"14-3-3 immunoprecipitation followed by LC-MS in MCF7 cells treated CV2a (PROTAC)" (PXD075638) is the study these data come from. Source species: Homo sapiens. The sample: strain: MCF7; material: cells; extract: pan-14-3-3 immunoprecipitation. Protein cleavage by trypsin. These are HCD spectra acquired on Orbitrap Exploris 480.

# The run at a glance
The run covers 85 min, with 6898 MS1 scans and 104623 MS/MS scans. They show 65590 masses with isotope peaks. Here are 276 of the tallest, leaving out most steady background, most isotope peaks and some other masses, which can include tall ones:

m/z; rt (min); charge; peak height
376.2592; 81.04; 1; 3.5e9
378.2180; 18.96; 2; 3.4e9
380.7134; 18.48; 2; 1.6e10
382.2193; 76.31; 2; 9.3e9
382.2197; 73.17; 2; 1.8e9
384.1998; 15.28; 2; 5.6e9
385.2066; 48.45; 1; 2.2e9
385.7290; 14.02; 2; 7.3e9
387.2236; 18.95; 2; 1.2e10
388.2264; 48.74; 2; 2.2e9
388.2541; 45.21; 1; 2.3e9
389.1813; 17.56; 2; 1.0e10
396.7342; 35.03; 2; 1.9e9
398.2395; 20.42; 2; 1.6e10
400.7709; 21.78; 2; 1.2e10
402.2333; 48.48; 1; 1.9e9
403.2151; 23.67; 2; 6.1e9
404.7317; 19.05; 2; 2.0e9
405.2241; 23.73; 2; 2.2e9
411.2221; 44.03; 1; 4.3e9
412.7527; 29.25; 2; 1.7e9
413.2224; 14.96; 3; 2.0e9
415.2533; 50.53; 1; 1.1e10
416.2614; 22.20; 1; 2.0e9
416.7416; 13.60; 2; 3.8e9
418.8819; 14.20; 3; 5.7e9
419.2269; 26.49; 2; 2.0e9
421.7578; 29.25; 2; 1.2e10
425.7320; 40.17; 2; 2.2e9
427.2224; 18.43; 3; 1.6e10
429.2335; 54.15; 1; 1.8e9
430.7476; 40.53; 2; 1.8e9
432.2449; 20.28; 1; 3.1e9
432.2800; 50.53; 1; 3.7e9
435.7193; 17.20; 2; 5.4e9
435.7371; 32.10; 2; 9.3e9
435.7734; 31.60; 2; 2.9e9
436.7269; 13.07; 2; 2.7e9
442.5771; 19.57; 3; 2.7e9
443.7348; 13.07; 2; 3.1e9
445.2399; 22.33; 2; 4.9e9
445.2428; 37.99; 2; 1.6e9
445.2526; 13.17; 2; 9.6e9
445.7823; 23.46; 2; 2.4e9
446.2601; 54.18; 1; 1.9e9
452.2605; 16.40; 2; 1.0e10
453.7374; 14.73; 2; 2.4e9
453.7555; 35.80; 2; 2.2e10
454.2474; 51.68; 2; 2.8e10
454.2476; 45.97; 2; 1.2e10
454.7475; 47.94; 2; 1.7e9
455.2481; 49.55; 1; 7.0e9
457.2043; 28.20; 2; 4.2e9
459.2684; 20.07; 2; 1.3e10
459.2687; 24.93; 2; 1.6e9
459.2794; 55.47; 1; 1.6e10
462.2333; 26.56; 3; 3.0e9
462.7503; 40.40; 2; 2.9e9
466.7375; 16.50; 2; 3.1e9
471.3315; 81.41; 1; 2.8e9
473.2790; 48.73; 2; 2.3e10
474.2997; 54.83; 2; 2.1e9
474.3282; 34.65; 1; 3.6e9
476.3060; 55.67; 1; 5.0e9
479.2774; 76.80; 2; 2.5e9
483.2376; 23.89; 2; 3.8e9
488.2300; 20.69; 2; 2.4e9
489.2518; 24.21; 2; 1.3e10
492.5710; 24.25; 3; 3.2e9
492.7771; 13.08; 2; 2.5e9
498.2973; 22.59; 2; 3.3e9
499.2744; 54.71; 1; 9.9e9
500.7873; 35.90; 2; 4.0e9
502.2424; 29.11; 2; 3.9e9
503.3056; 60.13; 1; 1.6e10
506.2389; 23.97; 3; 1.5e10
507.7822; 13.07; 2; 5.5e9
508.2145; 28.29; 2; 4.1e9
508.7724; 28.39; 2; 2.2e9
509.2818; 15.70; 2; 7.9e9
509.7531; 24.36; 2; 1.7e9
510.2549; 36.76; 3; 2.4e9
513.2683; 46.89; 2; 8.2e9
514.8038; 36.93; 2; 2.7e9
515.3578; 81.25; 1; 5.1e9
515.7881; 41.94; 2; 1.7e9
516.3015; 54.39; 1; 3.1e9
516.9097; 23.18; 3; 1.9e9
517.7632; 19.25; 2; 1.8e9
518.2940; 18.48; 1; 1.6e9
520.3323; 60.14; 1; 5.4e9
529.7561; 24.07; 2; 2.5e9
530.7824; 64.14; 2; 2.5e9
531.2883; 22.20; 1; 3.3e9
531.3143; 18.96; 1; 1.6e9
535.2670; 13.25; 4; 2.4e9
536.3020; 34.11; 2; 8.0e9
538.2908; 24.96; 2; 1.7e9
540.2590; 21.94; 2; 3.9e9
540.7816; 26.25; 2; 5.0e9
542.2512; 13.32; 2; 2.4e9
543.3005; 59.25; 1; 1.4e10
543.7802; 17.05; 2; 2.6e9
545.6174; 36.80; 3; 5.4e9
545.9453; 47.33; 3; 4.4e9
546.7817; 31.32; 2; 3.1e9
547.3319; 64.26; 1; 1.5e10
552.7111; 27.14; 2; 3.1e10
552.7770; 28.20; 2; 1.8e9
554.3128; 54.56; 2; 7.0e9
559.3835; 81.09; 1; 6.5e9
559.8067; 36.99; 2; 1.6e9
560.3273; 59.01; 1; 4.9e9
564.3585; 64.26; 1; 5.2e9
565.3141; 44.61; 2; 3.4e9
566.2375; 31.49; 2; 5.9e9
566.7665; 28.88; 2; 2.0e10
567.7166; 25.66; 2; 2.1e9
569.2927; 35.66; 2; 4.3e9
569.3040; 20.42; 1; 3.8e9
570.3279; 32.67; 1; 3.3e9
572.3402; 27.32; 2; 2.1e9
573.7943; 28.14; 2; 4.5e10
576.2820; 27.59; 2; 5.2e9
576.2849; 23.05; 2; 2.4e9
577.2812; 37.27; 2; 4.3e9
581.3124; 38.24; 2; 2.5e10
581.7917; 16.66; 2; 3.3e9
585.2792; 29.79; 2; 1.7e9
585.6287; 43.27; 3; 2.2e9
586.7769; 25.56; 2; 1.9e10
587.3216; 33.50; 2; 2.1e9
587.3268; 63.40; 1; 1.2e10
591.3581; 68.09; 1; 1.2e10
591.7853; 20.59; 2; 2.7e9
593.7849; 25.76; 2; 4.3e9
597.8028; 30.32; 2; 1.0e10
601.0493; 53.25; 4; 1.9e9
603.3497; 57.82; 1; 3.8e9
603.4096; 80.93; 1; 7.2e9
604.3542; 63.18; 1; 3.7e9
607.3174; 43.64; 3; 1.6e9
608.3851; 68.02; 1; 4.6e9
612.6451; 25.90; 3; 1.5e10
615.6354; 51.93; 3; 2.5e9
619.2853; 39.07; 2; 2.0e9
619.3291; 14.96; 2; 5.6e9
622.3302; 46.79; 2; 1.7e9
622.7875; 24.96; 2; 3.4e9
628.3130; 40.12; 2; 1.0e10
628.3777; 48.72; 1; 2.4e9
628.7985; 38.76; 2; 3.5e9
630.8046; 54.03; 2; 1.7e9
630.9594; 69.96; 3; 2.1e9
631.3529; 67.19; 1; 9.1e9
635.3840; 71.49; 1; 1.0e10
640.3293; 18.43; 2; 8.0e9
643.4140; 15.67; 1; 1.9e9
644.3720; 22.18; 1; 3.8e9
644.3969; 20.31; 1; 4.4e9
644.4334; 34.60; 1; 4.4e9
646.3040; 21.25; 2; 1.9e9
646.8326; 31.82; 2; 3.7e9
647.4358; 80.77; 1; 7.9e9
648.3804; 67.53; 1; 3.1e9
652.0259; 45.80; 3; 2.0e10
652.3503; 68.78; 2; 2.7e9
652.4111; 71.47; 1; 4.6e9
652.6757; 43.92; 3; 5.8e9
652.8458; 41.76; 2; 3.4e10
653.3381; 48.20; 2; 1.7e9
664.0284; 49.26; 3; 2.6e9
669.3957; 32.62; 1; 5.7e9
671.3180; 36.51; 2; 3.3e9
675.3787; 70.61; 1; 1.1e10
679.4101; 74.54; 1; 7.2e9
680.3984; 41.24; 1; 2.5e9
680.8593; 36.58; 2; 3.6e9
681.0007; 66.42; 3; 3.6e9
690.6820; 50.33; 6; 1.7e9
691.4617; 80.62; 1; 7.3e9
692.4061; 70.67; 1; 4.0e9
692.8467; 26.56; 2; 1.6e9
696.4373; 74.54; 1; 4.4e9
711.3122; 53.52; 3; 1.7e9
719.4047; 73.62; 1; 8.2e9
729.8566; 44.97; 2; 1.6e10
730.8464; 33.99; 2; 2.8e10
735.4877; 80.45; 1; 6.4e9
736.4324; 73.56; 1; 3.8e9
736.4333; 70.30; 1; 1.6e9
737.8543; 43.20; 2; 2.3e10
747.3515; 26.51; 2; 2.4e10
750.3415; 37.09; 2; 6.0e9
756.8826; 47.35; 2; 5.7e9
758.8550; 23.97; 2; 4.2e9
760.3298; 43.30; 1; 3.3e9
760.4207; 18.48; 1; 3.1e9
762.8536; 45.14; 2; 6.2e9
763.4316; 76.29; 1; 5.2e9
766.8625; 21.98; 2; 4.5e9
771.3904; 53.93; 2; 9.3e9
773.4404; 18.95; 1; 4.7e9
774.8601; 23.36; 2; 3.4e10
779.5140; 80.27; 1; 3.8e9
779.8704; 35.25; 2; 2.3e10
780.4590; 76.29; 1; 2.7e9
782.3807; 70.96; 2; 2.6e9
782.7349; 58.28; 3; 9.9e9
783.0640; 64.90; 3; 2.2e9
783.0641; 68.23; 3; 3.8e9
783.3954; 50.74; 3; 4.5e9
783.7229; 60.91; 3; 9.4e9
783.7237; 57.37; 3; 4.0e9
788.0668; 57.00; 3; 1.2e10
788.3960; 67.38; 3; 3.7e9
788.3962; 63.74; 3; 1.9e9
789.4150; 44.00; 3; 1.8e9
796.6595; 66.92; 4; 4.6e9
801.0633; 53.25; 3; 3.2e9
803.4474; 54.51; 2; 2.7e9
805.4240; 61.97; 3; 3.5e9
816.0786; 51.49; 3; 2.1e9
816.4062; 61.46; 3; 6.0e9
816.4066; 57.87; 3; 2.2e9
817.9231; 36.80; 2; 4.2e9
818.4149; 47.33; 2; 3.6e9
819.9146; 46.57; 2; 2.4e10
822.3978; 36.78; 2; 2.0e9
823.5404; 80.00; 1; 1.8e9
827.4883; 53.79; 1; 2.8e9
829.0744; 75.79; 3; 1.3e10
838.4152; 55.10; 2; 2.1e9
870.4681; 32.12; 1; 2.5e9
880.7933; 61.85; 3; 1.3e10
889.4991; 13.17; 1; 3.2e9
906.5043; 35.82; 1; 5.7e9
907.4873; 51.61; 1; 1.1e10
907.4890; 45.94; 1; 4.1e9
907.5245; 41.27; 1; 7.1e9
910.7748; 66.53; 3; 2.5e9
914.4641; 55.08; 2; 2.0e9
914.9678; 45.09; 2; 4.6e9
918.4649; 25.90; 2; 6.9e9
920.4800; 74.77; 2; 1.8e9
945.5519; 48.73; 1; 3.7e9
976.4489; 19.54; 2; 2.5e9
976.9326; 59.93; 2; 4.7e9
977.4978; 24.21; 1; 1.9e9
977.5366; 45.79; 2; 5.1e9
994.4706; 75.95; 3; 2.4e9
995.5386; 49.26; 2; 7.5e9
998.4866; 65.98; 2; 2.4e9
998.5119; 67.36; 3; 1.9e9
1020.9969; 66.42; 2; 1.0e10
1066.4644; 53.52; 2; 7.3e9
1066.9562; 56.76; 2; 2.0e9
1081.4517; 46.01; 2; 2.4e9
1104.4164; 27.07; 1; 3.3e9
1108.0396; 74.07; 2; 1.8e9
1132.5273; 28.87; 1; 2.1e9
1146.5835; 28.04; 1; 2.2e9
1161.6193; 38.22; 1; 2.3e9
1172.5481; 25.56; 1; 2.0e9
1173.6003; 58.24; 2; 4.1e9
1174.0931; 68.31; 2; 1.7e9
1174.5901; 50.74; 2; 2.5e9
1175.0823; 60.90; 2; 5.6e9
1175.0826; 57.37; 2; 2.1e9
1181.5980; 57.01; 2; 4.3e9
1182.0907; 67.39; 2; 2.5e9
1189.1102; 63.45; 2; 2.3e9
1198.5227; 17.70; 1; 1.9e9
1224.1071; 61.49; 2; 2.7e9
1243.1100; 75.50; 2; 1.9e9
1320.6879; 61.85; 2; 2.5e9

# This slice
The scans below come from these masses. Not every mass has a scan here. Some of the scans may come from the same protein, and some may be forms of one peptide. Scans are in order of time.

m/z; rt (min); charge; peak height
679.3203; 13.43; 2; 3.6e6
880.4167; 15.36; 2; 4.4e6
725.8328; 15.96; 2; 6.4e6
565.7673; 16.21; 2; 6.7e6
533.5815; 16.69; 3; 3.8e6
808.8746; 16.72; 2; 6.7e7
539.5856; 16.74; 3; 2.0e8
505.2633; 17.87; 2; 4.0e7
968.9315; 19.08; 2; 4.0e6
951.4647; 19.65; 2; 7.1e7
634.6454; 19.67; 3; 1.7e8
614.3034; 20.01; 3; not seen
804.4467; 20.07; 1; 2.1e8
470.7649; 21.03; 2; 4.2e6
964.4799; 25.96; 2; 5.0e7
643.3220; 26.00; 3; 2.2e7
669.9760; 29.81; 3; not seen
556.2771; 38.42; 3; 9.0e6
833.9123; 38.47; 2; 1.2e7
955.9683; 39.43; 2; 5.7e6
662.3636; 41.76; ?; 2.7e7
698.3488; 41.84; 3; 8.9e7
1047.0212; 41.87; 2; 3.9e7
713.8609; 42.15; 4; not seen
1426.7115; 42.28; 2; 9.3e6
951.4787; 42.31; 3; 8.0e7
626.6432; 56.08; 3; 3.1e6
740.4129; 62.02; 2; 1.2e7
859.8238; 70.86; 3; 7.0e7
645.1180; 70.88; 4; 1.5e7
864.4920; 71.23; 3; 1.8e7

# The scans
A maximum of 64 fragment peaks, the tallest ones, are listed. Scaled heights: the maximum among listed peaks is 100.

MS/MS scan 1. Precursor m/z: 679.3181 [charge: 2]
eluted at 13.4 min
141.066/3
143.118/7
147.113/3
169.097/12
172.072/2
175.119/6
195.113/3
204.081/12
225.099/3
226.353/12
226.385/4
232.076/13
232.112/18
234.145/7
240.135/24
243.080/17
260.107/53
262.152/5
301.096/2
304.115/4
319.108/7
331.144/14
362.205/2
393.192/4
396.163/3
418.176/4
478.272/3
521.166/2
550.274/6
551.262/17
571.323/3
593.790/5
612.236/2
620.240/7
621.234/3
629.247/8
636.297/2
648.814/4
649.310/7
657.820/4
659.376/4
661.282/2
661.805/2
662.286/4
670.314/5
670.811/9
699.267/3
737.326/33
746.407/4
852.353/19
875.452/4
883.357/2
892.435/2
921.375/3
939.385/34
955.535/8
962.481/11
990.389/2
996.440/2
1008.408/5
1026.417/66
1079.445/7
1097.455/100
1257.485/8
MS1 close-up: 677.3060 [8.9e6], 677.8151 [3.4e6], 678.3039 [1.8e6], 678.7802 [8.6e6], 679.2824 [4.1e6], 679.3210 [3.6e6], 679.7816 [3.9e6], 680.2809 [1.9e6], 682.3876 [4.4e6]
Leading candidate: (+43.01)-QSHSESPSLQSK
ID confidence: about even, 40%
From: Serine/arginine repetitive matrix protein 2 (SRRM2, Q9UQ35), if the peptide is right
Explained peaks: 147.113: y1, 172.072: b1, 234.145: y2, 362.205: y3, 396.163: b3, 550.274: y10++, 593.790: y11++, 612.236: b5, 659.376: y6, 670.314: parent-H2O++, 670.811: parent-NH3++, 699.267: b6, 746.407: y7, 875.452: y8, 883.357: b8, 962.481: y9, 996.440: b9

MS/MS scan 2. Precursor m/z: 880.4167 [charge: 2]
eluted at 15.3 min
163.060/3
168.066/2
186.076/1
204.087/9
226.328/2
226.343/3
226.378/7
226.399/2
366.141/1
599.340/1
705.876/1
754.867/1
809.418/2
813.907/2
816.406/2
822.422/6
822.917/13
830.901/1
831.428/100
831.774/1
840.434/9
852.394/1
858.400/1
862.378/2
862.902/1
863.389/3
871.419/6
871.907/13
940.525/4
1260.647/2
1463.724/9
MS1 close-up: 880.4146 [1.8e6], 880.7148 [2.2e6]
Leading candidate: NHSGS(+79.97)RTPPVALNSSR
ID confidence: less likely, 30%
Not ruled out: NHS(+79.97)GSRTPPVALNSSR (less likely, 20%); NHSGSRT(+79.97)PPVALNSSR (less likely, 5%)
From: Serine/arginine repetitive matrix protein 2 (SRRM2, Q9UQ35), if the peptide is right
Explained peaks for the leading candidate: 599.340: y11++, 705.876: y14-H3PO4++, 754.867: y14++, 831.428: parent-H3PO4++, 871.419: parent-H2O++, 871.907: parent-NH3++, 940.525: y9

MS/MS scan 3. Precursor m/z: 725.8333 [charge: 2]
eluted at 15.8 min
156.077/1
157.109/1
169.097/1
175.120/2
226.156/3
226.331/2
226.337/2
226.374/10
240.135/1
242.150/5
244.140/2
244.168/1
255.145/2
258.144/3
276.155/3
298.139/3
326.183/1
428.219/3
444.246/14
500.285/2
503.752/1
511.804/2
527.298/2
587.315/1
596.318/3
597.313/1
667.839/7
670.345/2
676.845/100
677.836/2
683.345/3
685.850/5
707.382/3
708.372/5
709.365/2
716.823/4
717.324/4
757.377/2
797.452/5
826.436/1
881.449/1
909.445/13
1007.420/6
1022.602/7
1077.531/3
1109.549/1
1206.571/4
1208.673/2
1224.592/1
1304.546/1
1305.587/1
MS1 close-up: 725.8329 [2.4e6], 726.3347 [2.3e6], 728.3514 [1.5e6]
Leading candidate: RSPSVS(+79.97)SPEPAEK
ID confidence: highly likely, 85%
Not ruled out: RSPSVSS(+79.97)PEPAEK (less likely, 15%)
From: Serine/arginine repetitive matrix protein 2 (SRRM2, Q9UQ35)
Explained peaks for the leading candidate: 169.097: internal PA, 244.140: b2, 258.144: y2-H2O, 276.155: y2, 298.139: internal EPA, 428.219: b4, 444.246: y4, 503.752: b10-H3PO4++, 527.298: b5, 596.318: b6-H3PO4, 670.345: y6, 676.845: parent-H3PO4++, 683.345: b7-H3PO4, 716.823: parent-H2O++, 717.324: parent-NH3++, 757.377: y7, 909.445: b9-H3PO4, 1007.420: b9, 1077.531: b11-H3PO4, 1109.549: y11-H3PO4, 1206.571: b12-H3PO4, 1304.546: b12

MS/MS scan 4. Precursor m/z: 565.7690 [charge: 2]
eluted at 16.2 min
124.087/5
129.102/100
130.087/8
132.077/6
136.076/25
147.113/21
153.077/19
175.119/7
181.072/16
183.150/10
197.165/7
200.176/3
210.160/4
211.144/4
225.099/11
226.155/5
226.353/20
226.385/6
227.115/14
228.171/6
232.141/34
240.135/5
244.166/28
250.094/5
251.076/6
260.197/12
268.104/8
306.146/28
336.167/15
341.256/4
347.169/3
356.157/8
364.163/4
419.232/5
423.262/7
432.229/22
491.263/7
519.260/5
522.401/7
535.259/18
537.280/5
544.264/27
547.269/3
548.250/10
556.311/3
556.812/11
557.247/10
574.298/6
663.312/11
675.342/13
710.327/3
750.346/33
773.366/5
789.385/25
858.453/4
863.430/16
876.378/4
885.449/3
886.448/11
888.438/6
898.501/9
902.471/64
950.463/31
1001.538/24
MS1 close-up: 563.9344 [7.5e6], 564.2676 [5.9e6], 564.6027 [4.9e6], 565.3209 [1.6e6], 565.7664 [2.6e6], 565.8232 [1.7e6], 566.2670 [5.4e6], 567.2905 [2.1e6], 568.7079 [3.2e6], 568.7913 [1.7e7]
Leading candidate: (+43.01)-HSLSGSSPGMK
ID confidence: highly likely, 90%
From: Serine/arginine repetitive matrix protein 2 (SRRM2, Q9UQ35)
Explained peaks: 129.102: y1-H2O, 130.087: y1-NH3, 147.113: y1, 153.077: a1, 181.072: b1, 250.094: b2-H2O, 268.104: b2, 432.229: y4, 519.260: y5, 663.312: y7, 750.346: y8, 863.430: y9, 950.463: y10

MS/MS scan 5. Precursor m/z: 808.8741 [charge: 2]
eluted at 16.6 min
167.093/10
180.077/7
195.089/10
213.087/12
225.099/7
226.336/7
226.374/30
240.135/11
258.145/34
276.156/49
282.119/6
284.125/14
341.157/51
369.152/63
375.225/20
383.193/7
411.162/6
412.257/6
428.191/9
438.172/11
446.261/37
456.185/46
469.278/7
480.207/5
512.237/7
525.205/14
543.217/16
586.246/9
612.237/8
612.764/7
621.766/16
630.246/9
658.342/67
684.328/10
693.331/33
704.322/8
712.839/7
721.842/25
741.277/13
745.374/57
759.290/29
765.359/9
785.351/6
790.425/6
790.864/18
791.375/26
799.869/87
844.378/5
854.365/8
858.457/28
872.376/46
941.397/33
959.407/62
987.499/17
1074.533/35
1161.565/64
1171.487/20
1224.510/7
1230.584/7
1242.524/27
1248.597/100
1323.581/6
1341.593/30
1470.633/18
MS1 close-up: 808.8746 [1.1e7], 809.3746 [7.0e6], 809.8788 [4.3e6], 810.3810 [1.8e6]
Leading candidate: SSGHSSSELSPDAVEK
ID confidence: almost certain, 99%
From: Serine/arginine repetitive matrix protein 2 (SRRM2, Q9UQ35)
Explained peaks: 167.093: internal GH-CO, 195.089: internal GH, 213.087: internal PD, 225.099: internal HS, 258.145: y2-H2O, 276.156: y2, 282.119: internal SGH, 284.125: internal PDA, 341.157: a4, 369.152: b4, 375.225: y3, 383.193: internal PDAV, 428.191: a5, 438.172: b5-H2O, 446.261: y4, 456.185: b5, 480.207: b10++, 512.237: internal PDAVE, 525.205: b6-H2O, 543.217: b6, 586.246: b12++, 612.237: b7-H2O, 612.764: b13-H2O++, 621.766: b13++, 630.246: b7, 658.342: y6, 684.328: y13-H2O++, 693.331: y13++, 712.839: y14-H2O++, 721.842: y14++, 741.277: b8-H2O, 745.374: y7, 759.290: b8, 765.359: y15++, 799.869: parent-H2O++, 844.378: a9, 854.365: b9-H2O, 858.457: y8, 872.376: b9, 941.397: b10-H2O, 959.407: b10, 987.499: y9, 1074.533: y10, 1161.565: y11, 1171.487: b12, 1224.510: b13-H2O, 1230.584: y12-H2O, 1242.524: b13, 1248.597: y12, 1323.581: b14-H2O, 1341.593: b14, 1470.633: b15

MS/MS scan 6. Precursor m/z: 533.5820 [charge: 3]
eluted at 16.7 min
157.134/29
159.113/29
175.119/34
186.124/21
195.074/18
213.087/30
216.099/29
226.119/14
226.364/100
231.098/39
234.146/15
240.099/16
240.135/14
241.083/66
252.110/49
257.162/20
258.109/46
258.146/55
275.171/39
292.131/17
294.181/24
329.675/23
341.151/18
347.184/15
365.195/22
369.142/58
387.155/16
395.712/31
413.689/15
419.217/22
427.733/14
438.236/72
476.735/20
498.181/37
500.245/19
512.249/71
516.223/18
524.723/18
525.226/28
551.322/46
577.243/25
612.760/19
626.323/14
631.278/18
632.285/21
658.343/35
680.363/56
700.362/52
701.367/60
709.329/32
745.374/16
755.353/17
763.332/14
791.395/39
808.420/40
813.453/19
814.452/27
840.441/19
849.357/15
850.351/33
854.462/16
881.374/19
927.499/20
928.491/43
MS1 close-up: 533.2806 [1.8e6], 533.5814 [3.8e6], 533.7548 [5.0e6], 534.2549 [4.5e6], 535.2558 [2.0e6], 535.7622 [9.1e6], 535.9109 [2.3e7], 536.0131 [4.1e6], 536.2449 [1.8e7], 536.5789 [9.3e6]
Leading candidate: S(-18.01)SGHSSSELSPDAVEK
ID confidence: less likely, 5%
Not ruled out: SS(-18.01)GHSSSELSPDAVEK (less likely, 5%); SSGHS(-18.01)SSELSPDAVEK (less likely, 5%); SSGHSS(-18.01)SELSPDAVEK (less likely, 5%)
From: Serine/arginine repetitive matrix protein 2 (SRRM2, Q9UQ35), if the peptide is right
Explained peaks for the leading candidate: 258.146: y2-H2O, 329.675: y6++, 577.243: b12++, 612.760: b13++, 658.343: y6, 745.374: y7, 840.441: y8-H2O

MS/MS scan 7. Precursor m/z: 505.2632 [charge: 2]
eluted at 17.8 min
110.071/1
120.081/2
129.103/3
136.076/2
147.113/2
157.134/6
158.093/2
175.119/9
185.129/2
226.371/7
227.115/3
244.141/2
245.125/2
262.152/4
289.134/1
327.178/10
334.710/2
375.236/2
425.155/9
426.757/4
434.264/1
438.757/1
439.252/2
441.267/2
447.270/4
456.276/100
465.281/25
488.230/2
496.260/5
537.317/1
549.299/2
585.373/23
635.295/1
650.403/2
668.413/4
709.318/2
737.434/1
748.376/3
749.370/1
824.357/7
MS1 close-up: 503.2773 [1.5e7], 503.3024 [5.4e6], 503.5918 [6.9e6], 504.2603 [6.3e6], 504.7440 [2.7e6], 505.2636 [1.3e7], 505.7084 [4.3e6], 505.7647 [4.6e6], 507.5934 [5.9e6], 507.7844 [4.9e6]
Leading candidate: SRT(+79.97)PLISR
ID confidence: almost certain, 99%
From: Serine/arginine repetitive matrix protein 2 (SRRM2, Q9UQ35)
Explained peaks: 158.093: y1-NH3, 175.119: y1, 227.115: b2-NH3, 244.141: b2, 245.125: y2-NH3, 262.152: y2, 327.178: b3-H3PO4, 334.710: y6-H3PO4++, 375.236: y3, 425.155: b3, 456.276: parent-H3PO4++, 496.260: parent-H2O++, 537.317: b5-H3PO4, 585.373: y5, 635.295: b5, 650.403: b6-H3PO4, 668.413: y6-H3PO4, 737.434: b7-H3PO4, 748.376: b6

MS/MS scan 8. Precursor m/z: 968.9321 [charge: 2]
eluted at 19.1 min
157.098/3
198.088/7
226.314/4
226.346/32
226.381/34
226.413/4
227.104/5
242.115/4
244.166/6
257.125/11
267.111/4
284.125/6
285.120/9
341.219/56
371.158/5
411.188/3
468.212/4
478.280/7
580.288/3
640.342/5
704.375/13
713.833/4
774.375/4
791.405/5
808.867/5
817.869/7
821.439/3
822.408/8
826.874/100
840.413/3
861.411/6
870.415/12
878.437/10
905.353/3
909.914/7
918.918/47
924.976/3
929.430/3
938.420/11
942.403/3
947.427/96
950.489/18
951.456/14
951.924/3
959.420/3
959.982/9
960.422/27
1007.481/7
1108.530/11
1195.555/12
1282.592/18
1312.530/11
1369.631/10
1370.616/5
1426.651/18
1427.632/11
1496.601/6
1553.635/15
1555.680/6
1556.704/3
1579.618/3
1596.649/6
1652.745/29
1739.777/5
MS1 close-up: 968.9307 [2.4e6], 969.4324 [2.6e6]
Leading candidate: (+43.01)-GPSPEGSSSTESSPEHPPK
ID confidence: highly likely, 85%
From: Serine/arginine repetitive matrix protein 2 (SRRM2, Q9UQ35)
Explained peaks: 198.088: b2, 227.104: internal PE, 244.166: y2, 257.125: a3, 267.111: b3-H2O, 284.125: internal PEG, 285.120: b3, 341.219: y3, 371.158: internal SPEG, 411.188: internal PSPE, 468.212: internal PSPEG, 478.280: y4, 704.375: y6, 713.833: y14++, 774.375: y7-NH3, 791.405: y7, 817.869: y16-H2O++, 826.874: y16++, 861.411: y8-NH3, 878.437: y8, 909.914: y18-H2O++, 918.918: y18++, 960.422: parent-NH3++, 1007.481: y9, 1108.530: y10, 1195.555: y11, 1282.592: y12, 1312.530: b14-H2O, 1369.631: y13, 1426.651: y14, 1555.680: y15, 1596.649: b16, 1652.745: y16, 1739.777: y17

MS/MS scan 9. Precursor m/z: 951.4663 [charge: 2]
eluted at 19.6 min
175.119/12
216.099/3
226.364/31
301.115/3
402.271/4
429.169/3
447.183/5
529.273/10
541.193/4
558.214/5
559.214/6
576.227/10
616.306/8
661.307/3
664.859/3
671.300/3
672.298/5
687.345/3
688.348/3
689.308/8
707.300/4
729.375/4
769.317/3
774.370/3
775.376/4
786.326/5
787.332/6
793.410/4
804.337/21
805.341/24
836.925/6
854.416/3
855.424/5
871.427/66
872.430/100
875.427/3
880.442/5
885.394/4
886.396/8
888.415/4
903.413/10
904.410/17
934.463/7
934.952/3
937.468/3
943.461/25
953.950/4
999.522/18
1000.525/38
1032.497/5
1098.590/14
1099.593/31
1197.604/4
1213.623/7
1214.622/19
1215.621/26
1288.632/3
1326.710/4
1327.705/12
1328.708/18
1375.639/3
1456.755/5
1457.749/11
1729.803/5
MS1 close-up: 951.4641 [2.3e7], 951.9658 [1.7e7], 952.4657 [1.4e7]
Leading candidate: SGSSQELDVKPSASPQER
ID confidence: almost certain, 99%
From: Serine/arginine repetitive matrix protein 2 (SRRM2, Q9UQ35)
Explained peaks: 175.119: y1, 301.115: b4-H2O, 429.169: b5-H2O, 447.183: b5, 529.273: y4, 558.214: b6-H2O, 576.227: b6, 616.306: y5, 671.300: b7-H2O, 687.345: y6, 689.308: b7, 774.370: y7, 786.326: b8-H2O, 804.337: b8, 871.427: y8, 885.394: b9-H2O, 903.413: b9, 999.522: y9, 1098.590: y10, 1213.623: y11, 1326.710: y12

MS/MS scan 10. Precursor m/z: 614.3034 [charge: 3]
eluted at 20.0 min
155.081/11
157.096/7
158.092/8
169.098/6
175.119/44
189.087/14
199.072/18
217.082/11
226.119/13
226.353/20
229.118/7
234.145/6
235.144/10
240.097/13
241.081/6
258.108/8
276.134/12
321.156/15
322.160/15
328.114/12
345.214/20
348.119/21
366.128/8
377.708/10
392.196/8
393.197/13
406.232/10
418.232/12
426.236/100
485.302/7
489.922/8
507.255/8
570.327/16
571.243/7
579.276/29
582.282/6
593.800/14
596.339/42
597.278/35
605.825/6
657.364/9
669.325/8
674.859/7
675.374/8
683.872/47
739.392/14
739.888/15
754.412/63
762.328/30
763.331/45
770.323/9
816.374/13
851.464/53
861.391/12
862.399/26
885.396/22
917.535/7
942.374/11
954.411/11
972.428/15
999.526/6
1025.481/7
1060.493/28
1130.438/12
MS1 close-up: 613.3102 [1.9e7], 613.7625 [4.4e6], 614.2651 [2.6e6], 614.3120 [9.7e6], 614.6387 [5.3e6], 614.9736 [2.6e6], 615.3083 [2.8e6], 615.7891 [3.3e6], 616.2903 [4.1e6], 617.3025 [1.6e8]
Leading candidate: LPQSSSSESSPPSPQPTK
ID confidence: highly likely, 90%
From: Serine/arginine repetitive matrix protein 2 (SRRM2, Q9UQ35)
Explained peaks: 345.214: y3, 377.708: y7++, 426.236: b4, 507.255: internal PPSPQ, 570.327: y5, 657.364: y6, 669.325: b7-H2O, 754.412: y7, 816.374: b8, 851.464: y8, 885.396: b9-H2O, 972.428: b10-H2O

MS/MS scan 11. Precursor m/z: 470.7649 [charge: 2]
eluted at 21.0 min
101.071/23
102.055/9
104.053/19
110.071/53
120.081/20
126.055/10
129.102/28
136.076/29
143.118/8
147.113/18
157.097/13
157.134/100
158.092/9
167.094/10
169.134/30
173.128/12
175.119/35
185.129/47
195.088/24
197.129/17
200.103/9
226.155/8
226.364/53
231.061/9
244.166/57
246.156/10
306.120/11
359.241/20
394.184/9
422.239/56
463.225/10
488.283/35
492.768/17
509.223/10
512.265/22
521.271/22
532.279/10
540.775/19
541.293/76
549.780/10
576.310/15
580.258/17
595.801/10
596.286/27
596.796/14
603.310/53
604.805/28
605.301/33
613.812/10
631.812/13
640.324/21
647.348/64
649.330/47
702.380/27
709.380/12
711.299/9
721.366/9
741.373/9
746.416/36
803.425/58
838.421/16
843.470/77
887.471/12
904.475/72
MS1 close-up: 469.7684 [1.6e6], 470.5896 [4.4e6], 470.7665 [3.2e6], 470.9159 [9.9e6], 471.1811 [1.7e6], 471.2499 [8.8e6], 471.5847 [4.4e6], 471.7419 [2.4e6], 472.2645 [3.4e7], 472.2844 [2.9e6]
Leading candidate: PPVALNSSR
ID confidence: almost certain, 99%
From: Serine/arginine repetitive matrix protein 2 (SRRM2, Q9UQ35)
Explained peaks: 158.092: y1-NH3, 175.119: y1, 422.239: y8++, 463.225: y4, 576.310: y5, 647.348: y6, 746.416: y7, 843.470: y8

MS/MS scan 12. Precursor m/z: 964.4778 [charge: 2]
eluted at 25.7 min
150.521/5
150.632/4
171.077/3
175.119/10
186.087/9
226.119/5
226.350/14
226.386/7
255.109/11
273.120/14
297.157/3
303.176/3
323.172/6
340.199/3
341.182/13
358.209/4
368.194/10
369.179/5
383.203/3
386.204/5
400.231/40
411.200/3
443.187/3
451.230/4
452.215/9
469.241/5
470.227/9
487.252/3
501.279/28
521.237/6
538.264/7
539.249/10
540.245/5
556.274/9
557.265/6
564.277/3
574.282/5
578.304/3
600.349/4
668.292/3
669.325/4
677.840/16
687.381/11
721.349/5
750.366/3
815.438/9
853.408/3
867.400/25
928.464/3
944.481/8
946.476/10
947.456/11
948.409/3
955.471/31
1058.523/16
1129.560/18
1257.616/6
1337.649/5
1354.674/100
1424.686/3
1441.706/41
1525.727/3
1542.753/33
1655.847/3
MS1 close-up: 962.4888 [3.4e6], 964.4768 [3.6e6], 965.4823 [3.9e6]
Leading candidate: QGSITSPQANEQSVTPQR
ID confidence: almost certain, 99%
From: Serine/arginine repetitive matrix protein 2 (SRRM2, Q9UQ35)
Explained peaks: 175.119: y1, 186.087: b2, 226.119: internal PQ, 255.109: b3-H2O, 273.120: b3, 297.157: internal PQA, 303.176: y2, 358.209: a4, 368.194: b4-H2O, 369.179: b4-NH3, 383.203: y3-NH3, 386.204: b4, 400.231: y3, 411.200: internal PQAN, 443.187: internal QANE, 469.241: b5-H2O, 470.227: b5-NH3, 487.252: b5, 501.279: y4, 540.245: internal PQANE, 556.274: b6-H2O, 574.282: b6, 600.349: y5, 669.325: y12-NH3++, 677.840: y12++, 687.381: y6, 815.438: y7, 853.408: b9-NH3, 944.481: y8, 955.471: parent-H2O++, 1058.523: y9, 1129.560: y10, 1257.616: y11, 1337.649: y12-NH3, 1354.674: y12, 1424.686: y13-NH3, 1441.706: y13, 1525.727: y14-NH3, 1542.753: y14, 1655.847: y15

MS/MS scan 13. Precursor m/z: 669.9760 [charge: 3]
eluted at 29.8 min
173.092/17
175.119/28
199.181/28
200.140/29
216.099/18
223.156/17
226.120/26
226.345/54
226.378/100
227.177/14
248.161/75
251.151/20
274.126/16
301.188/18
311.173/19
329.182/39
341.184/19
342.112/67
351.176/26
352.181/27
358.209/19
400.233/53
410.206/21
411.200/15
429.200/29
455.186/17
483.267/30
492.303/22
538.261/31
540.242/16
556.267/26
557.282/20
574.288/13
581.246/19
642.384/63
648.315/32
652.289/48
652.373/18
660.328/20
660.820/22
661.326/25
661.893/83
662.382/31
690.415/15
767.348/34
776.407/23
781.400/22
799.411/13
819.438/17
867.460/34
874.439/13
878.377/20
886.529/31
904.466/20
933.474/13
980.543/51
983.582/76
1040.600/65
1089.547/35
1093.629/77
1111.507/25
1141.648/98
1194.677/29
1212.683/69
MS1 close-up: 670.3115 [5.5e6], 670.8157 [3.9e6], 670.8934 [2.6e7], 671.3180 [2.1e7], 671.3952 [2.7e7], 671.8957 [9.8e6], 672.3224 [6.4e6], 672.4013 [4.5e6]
Compared with scan 12, this peptide measures about 79.97 Da heavier. The peaks in common include scan 12's b6, y1 and y3. Shifted by that mass: that scan's y4 to 581.246, y6 to 767.348.
Leading candidate: QGSITSPQANEQSVT(+79.97)PQR
ID confidence: more likely than not, 80%
From: Serine/arginine repetitive matrix protein 2 (SRRM2, Q9UQ35), if the peptide is right
Explained peaks: 175.119: y1, 400.233: y3, 483.267: y4-H3PO4, 556.267: b6-H2O, 574.288: b6, 581.246: y4, 767.348: y6, 878.377: y7-NH3

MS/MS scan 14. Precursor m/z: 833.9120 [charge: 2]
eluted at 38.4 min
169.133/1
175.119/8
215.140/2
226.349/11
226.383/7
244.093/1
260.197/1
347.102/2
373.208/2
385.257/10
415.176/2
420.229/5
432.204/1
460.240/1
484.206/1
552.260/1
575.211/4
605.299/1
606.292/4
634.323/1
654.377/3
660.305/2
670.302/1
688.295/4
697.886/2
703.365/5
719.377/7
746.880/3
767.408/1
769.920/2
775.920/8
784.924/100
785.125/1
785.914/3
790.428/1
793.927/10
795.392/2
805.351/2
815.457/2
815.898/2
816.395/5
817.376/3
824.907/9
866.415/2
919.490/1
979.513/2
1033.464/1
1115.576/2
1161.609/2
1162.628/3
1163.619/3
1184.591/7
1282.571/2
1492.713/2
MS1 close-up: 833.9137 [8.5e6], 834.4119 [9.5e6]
Leading candidate: SSSPVTELASRS(+79.97)PIR
ID confidence: almost certain, 98%
From: Serine/arginine repetitive matrix protein 2 (SRRM2, Q9UQ35)
Explained peaks: 175.119: y1, 244.093: b3-H2O, 385.257: y3, 552.260: y4, 605.299: y10++, 654.377: y12-H3PO4++, 670.302: b7-H2O, 697.886: y13-H3PO4++, 703.365: y12++, 746.880: y13++, 784.924: parent-H3PO4++, 795.392: y6, 824.907: parent-H2O++, 866.415: y7, 979.513: y8, 1115.576: b11, 1184.591: b12-H3PO4, 1282.571: b12, 1492.713: b14

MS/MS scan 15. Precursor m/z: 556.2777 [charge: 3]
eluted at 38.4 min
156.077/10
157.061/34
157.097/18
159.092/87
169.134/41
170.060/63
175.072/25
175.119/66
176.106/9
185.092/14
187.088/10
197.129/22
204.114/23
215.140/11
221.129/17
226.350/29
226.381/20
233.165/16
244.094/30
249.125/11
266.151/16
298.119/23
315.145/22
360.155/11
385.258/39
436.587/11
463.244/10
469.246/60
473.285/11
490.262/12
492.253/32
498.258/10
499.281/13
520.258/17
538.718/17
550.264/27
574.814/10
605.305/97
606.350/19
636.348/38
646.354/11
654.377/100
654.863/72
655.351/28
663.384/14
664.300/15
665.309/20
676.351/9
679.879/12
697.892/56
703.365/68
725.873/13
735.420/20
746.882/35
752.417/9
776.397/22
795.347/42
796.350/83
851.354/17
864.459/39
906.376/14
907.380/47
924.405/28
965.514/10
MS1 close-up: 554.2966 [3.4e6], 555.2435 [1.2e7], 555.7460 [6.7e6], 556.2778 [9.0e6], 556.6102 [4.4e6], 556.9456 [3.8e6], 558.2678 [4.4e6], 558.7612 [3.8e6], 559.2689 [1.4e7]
The same neutral mass as scan 14, at another charge and at about the same time. Shared peaks include that scan's y1, y3, y10++, y12++ and y13++.
Leading candidate: SSSPVTELASRS(+79.97)PIR
ID confidence: more likely than not, 75%
Not ruled out: SSSPVTELAS(+79.97)RSPIR (less likely, 10%)
From: Serine/arginine repetitive matrix protein 2 (SRRM2, Q9UQ35)
Explained peaks for the leading candidate: 157.061: b2-H2O, 175.072: b2, 175.119: y1, 244.094: b3-H2O, 385.258: y3, 469.246: y12+++, 490.262: y8++, 498.258: y13+++, 605.305: y10++, 654.377: y12-H3PO4++, 697.892: y13-H3PO4++, 703.365: y12++, 746.882: y13++

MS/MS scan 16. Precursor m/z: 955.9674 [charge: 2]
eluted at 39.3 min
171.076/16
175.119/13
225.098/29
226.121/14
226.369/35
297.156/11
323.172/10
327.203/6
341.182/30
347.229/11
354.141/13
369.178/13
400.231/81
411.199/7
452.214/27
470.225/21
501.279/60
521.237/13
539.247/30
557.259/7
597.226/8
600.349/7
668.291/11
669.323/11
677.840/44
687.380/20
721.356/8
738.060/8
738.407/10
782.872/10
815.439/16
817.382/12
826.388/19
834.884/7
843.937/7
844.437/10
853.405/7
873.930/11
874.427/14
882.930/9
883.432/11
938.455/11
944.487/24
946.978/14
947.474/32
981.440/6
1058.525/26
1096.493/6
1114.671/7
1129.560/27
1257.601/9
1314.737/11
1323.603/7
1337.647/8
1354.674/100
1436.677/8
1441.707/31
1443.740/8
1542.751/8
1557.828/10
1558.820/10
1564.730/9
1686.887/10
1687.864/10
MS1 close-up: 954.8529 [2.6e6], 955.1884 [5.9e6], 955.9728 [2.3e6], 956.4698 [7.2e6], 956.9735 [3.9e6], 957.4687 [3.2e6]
Relative to scan 12, this peptide measures about 17.02 Da lighter. The peaks in common include scan 12's y7, y8, y9, y10, y12, y12++, y13 and y14. Moved by the same mass: scan 12's b4 to 369.178, b5 to 470.225, b6 to 557.259.
Leading candidate: (-17.03)-QGSITSPQANEQSVTPQR
ID confidence: almost certain, 99%
From: Serine/arginine repetitive matrix protein 2 (SRRM2, Q9UQ35)
Explained peaks: 175.119: y1, 226.121: internal PQ, 297.156: internal PQA, 341.182: a4, 369.178: b4, 400.231: y3, 411.199: internal PQAN, 452.214: b5-H2O, 470.225: b5, 501.279: y4, 539.247: b6-H2O, 557.259: b6, 600.349: y5, 669.323: y12-NH3++, 677.840: y12++, 687.380: y6, 721.356: y13++, 815.439: y7, 853.405: b9, 944.487: y8, 1058.525: y9, 1096.493: b11, 1129.560: y10, 1337.647: y12-NH3, 1354.674: y12, 1441.707: y13, 1542.751: y14

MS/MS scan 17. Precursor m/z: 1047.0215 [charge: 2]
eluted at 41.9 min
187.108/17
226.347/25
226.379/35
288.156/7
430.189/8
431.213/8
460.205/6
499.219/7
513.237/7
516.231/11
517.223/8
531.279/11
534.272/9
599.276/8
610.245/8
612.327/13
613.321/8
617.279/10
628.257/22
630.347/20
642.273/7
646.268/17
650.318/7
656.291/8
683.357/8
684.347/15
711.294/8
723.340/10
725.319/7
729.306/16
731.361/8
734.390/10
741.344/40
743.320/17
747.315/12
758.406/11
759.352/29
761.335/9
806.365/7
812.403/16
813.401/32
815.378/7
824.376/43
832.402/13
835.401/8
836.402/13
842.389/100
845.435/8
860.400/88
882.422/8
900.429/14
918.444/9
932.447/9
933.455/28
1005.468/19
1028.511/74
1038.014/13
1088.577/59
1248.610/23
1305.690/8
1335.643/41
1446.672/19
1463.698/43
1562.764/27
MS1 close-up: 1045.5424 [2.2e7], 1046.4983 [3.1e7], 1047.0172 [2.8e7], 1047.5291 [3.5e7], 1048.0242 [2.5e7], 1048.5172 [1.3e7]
Leading candidate: SKDSLVQSC(+57.02)PGSLSLC(+57.02)AGVK
ID confidence: highly likely, 90%
From: Serine/arginine repetitive matrix protein 2 (SRRM2, Q9UQ35)
Explained peaks: 288.156: internal SLS, 531.279: b5, 534.272: y5, 613.321: b6-NH3, 630.347: b6, 734.390: y7, 758.406: b7, 845.435: b8, 860.400: b16++, 1005.468: b9, 1038.014: parent-H2O++, 1088.577: y11, 1248.610: y12, 1335.643: y13, 1463.698: y14, 1562.764: y15

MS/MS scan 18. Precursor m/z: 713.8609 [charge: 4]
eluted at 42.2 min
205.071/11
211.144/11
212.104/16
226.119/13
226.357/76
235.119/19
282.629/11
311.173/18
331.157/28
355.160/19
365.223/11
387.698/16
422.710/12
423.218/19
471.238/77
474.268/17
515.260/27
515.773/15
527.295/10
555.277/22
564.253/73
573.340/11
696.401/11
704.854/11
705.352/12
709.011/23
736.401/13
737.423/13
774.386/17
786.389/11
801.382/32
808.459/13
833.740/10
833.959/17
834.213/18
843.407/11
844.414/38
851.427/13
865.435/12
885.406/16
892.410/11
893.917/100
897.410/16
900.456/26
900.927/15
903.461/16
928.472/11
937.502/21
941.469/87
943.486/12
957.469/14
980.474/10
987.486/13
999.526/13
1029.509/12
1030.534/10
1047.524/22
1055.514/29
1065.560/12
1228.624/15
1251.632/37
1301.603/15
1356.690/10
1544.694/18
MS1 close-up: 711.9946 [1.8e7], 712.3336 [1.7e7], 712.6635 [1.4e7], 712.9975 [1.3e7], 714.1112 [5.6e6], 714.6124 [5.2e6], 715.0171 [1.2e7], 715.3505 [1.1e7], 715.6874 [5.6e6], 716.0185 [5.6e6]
Leading candidate: HGGSPQPLATTPLSQEPVNPPSEASPTR
ID confidence: highly likely, 90%
From: Serine/arginine repetitive matrix protein 2 (SRRM2, Q9UQ35)
Explained peaks: 282.629: b6++, 311.173: internal PVN, 331.157: b7++, 355.160: internal QEP, 387.698: b8++, 422.710: y8++, 423.218: b9++, 471.238: y9++, 515.260: b11-H2O++, 555.277: internal PLSQE, 564.253: b6, 774.386: b8, 844.414: y8, 903.461: y17++, 928.472: b10-H2O, 941.469: y9, 1029.509: b11-H2O, 1047.524: b11, 1055.514: y10, 1251.632: y12

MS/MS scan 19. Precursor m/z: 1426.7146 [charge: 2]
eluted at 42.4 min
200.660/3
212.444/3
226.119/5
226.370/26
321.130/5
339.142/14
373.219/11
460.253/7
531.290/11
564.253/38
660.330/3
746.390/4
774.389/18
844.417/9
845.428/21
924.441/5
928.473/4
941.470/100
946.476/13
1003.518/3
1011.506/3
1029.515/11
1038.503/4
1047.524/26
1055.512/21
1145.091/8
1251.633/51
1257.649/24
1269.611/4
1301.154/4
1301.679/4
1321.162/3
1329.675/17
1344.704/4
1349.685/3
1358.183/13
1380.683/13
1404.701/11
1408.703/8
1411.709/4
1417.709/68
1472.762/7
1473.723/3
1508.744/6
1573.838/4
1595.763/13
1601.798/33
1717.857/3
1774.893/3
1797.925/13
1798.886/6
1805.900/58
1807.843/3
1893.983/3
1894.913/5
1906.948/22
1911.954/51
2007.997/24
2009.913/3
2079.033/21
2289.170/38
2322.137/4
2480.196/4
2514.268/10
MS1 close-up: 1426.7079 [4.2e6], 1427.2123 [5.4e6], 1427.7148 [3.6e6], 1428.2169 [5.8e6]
Same neutral mass as scan 18, at another charge and at about the same time. The peaks in common include that scan's b6, b8, b11, y8, y9, y10 and y12.
Leading candidate: HGGSPQPLATTPLSQEPVNPPSEASPTR
ID confidence: almost certain, 99%
From: Serine/arginine repetitive matrix protein 2 (SRRM2, Q9UQ35)
Explained peaks: 226.119: internal PQ, 321.130: b4-H2O, 339.142: b4, 373.219: y3, 460.253: y4, 531.290: y5, 564.253: b6, 660.330: y6, 746.390: a8, 774.389: b8, 844.417: y8, 845.428: b9, 924.441: y9-NH3, 928.473: b10-H2O, 941.470: y9, 946.476: b10, 1029.515: b11-H2O, 1047.524: b11, 1055.512: y10, 1145.091: y22++, 1251.633: y12, 1257.649: b13, 1301.154: y25++, 1321.162: y26-NH3++, 1329.675: y26++, 1344.704: b14, 1358.183: y27++, 1380.683: y13, 1417.709: parent-H2O++, 1472.762: b15, 1508.744: y14, 1595.763: y15, 1601.798: b16, 1797.925: b18, 1805.900: y17, 1894.913: b19-NH3, 1906.948: y18, 1911.954: b19, 2007.997: y19, 2079.033: y20, 2289.170: y22, 2322.137: b23, 2480.196: b25, 2514.268: y24

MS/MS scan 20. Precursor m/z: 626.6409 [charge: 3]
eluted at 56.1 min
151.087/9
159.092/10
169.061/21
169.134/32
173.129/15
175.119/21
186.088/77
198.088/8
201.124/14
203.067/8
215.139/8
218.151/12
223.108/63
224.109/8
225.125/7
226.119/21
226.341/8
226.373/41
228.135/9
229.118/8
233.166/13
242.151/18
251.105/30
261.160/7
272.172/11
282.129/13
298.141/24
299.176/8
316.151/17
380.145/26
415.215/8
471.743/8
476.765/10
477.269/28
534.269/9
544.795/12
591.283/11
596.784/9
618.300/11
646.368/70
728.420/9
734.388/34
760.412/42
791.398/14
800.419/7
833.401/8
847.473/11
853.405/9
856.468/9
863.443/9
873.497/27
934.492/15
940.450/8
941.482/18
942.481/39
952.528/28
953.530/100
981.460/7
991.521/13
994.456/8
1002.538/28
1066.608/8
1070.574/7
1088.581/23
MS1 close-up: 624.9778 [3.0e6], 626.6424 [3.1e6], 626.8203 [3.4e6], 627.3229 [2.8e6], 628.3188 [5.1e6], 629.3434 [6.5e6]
Relative to scan 17, the neutral mass is about 215.13 Da lighter. Shared peaks include scan 17's y5, y7 and y11. Moved by the same mass: scan 17's b5 to 316.151 (b3 here), b6 to 415.215 (b4 here).
Leading candidate: DSLVQSC(+57.02)PGSLSLC(+57.02)AGVK
ID confidence: highly likely, 90%
From: Serine/arginine repetitive matrix protein 2 (SRRM2, Q9UQ35)
Explained peaks: 203.067: b2, 298.141: b3-H2O, 316.151: b3, 415.215: b4, 534.269: y5, 544.795: y11++, 734.388: y7, 847.473: y8, 934.492: y9, 991.521: y10, 1070.574: y11-H2O, 1088.581: y11

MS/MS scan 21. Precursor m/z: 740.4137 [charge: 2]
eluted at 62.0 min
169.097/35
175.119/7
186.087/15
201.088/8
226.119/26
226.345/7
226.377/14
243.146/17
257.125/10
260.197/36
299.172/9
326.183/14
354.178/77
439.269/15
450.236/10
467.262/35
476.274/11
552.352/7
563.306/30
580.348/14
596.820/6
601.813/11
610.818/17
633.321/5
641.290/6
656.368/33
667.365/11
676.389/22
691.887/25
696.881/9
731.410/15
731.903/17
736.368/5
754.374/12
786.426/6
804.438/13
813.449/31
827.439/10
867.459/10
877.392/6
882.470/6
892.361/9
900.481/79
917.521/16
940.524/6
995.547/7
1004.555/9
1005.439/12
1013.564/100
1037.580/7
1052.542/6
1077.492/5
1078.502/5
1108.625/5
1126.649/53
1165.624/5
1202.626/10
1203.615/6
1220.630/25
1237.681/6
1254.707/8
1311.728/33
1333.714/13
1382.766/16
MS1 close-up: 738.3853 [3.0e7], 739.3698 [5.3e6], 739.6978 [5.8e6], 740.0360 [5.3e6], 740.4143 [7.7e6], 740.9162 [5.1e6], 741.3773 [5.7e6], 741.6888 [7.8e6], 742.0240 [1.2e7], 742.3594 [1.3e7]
Leading candidate: PAGQILSHLSSELK
ID confidence: almost certain, 99%
From: Serine/arginine repetitive matrix protein 2 (SRRM2, Q9UQ35)
Explained peaks: 169.097: b2, 186.087: internal GQ, 226.119: b3, 257.125: internal AGQ, 260.197: y2, 299.172: internal GQI, 326.183: a4, 354.178: b4, 439.269: a5, 450.236: b5-NH3, 467.262: b5, 476.274: y4, 552.352: a6, 563.306: y5, 580.348: b6, 601.813: b12-H2O++, 610.818: b12++, 656.368: y12++, 676.389: y6, 691.887: y13++, 731.410: parent-H2O++, 731.903: parent-NH3++, 786.426: b8-H2O, 804.438: b8, 813.449: y7, 882.470: y8-H2O, 900.481: y8, 917.521: b9, 995.547: y9-H2O, 1004.555: b10, 1013.564: y9, 1126.649: y10, 1202.626: b12-H2O, 1220.630: b12, 1237.681: y11-NH3, 1254.707: y11, 1311.728: y12, 1333.714: b13, 1382.766: y13

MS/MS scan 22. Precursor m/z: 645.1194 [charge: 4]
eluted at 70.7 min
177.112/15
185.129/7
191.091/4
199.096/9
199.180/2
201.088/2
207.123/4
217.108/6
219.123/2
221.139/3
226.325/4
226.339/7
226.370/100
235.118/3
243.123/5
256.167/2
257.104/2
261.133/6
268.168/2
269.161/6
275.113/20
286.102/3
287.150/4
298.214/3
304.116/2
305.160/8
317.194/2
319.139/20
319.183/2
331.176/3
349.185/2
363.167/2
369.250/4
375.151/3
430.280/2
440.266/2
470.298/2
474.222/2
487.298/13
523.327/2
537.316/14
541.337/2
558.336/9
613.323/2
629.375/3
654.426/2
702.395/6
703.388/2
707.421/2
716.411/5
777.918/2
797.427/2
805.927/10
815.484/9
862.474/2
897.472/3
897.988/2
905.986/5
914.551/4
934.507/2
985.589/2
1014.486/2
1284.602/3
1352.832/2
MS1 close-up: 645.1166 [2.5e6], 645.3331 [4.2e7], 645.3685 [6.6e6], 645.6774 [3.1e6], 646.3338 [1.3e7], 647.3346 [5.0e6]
Leading candidate: IALALTAISLGTARPPPSMSAAGLAAR
ID confidence: almost certain, 99%
From: Serine/arginine repetitive matrix protein 2 (SRRM2, Q9UQ35)
Explained peaks: 185.129: b2, 256.167: internal ALA, 298.214: b3, 317.194: y3, 369.250: b4, 430.280: y4, 487.298: y5, 558.336: y6, 613.323: y13++, 629.375: y7, 654.426: b7, 716.411: y8, 805.927: y17++, 862.474: y18++, 897.472: y19-NH3++, 905.986: y19++, 1352.832: b14

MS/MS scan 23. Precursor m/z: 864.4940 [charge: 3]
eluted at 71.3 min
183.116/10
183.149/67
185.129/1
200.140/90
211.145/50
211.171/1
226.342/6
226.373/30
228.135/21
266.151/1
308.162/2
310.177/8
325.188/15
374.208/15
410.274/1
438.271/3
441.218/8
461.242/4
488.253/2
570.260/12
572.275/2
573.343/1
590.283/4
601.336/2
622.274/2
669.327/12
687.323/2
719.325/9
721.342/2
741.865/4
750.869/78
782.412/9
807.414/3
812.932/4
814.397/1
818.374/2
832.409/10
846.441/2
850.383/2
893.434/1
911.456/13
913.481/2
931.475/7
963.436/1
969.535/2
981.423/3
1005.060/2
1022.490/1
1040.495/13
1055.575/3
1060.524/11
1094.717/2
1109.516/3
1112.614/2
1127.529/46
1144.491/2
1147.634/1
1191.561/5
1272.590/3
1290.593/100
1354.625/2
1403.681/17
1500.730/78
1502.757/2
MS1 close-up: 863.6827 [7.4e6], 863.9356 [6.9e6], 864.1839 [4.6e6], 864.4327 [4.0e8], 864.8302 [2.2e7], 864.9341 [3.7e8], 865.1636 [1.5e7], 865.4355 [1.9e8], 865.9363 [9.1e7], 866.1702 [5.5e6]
Leading candidate: IALALTAISLGTAR(+14.02)PPPSMSAAGLAAR
ID confidence: less likely, 25%
From: Serine/arginine repetitive matrix protein 2 (SRRM2, Q9UQ35), if the peptide is right
Explained peaks: 185.129: b2, 812.932: y17++, 969.535: y20++, 1005.060: y21++, 1055.575: y22++, 1147.634: y24++

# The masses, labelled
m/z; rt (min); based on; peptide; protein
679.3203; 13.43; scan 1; (+43.01)-QSHSESPSLQSK (only a guess); SRRM2, if the peptide is right
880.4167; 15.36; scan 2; NHSGS(+79.97)RTPPVALNSSR (only a guess); SRRM2, if the peptide is right
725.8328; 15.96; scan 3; RSPSVS(+79.97)SPEPAEK (site uncertain); SRRM2
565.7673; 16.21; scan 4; (+43.01)-HSLSGSSPGMK; SRRM2
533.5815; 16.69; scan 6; S(-18.01)SGHSSSELSPDAVEK (only a guess); SRRM2, if the peptide is right
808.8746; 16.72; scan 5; SSGHSSSELSPDAVEK; SRRM2
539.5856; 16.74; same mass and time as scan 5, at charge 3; SSGHSSSELSPDAVEK; SRRM2
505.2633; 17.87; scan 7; SRT(+79.97)PLISR; SRRM2
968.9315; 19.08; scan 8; (+43.01)-GPSPEGSSSTESSPEHPPK; SRRM2
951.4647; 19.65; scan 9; SGSSQELDVKPSASPQER; SRRM2
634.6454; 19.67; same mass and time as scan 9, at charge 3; SGSSQELDVKPSASPQER; SRRM2
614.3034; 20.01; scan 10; LPQSSSSESSPPSPQPTK; SRRM2
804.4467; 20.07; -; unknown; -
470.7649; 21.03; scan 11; PPVALNSSR; SRRM2
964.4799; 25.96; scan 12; QGSITSPQANEQSVTPQR; SRRM2
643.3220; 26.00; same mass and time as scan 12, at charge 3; QGSITSPQANEQSVTPQR; SRRM2
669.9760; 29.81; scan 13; QGSITSPQANEQSVT(+79.97)PQR (uncertain); SRRM2, if the peptide is right
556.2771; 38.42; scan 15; SSSPVTELASRS(+79.97)PIR (site uncertain); SRRM2
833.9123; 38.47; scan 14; SSSPVTELASRS(+79.97)PIR; SRRM2
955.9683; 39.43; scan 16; (-17.03)-QGSITSPQANEQSVTPQR; SRRM2
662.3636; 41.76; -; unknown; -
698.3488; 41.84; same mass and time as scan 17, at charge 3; SKDSLVQSC(+57.02)PGSLSLC(+57.02)AGVK; SRRM2
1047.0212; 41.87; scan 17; SKDSLVQSC(+57.02)PGSLSLC(+57.02)AGVK; SRRM2
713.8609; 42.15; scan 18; HGGSPQPLATTPLSQEPVNPPSEASPTR; SRRM2
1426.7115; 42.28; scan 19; HGGSPQPLATTPLSQEPVNPPSEASPTR; SRRM2
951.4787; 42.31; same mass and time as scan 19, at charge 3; HGGSPQPLATTPLSQEPVNPPSEASPTR; SRRM2
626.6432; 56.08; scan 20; DSLVQSC(+57.02)PGSLSLC(+57.02)AGVK; SRRM2
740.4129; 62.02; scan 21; PAGQILSHLSSELK; SRRM2
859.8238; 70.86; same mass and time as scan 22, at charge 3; IALALTAISLGTARPPPSMSAAGLAAR; SRRM2
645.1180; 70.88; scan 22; IALALTAISLGTARPPPSMSAAGLAAR; SRRM2
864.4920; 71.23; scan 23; IALALTAISLGTAR(+14.02)PPPSMSAAGLAAR (only a guess); SRRM2, if the peptide is right

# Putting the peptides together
- Scans 3, 4, 5, 7, 8, 9, 10, 11, 12, 14, 15, 16, 17, 18, 19, 20, 21 and 22: 15 peptides of Serine/arginine repetitive matrix protein 2 (SRRM2, Q9UQ35). These scans cover residues 374-401, 412-429, 852-869, 1021-1040, 1101-1115, 1248-1261, 1378-1393, 1457-1467, 1539-1556, 1646-1664, 1726-1738, 1878-1885, 2105-2113 and 2181-2207 of its 2752 residues. Scans 1, 2, 6, 13 and 23 may belong here too.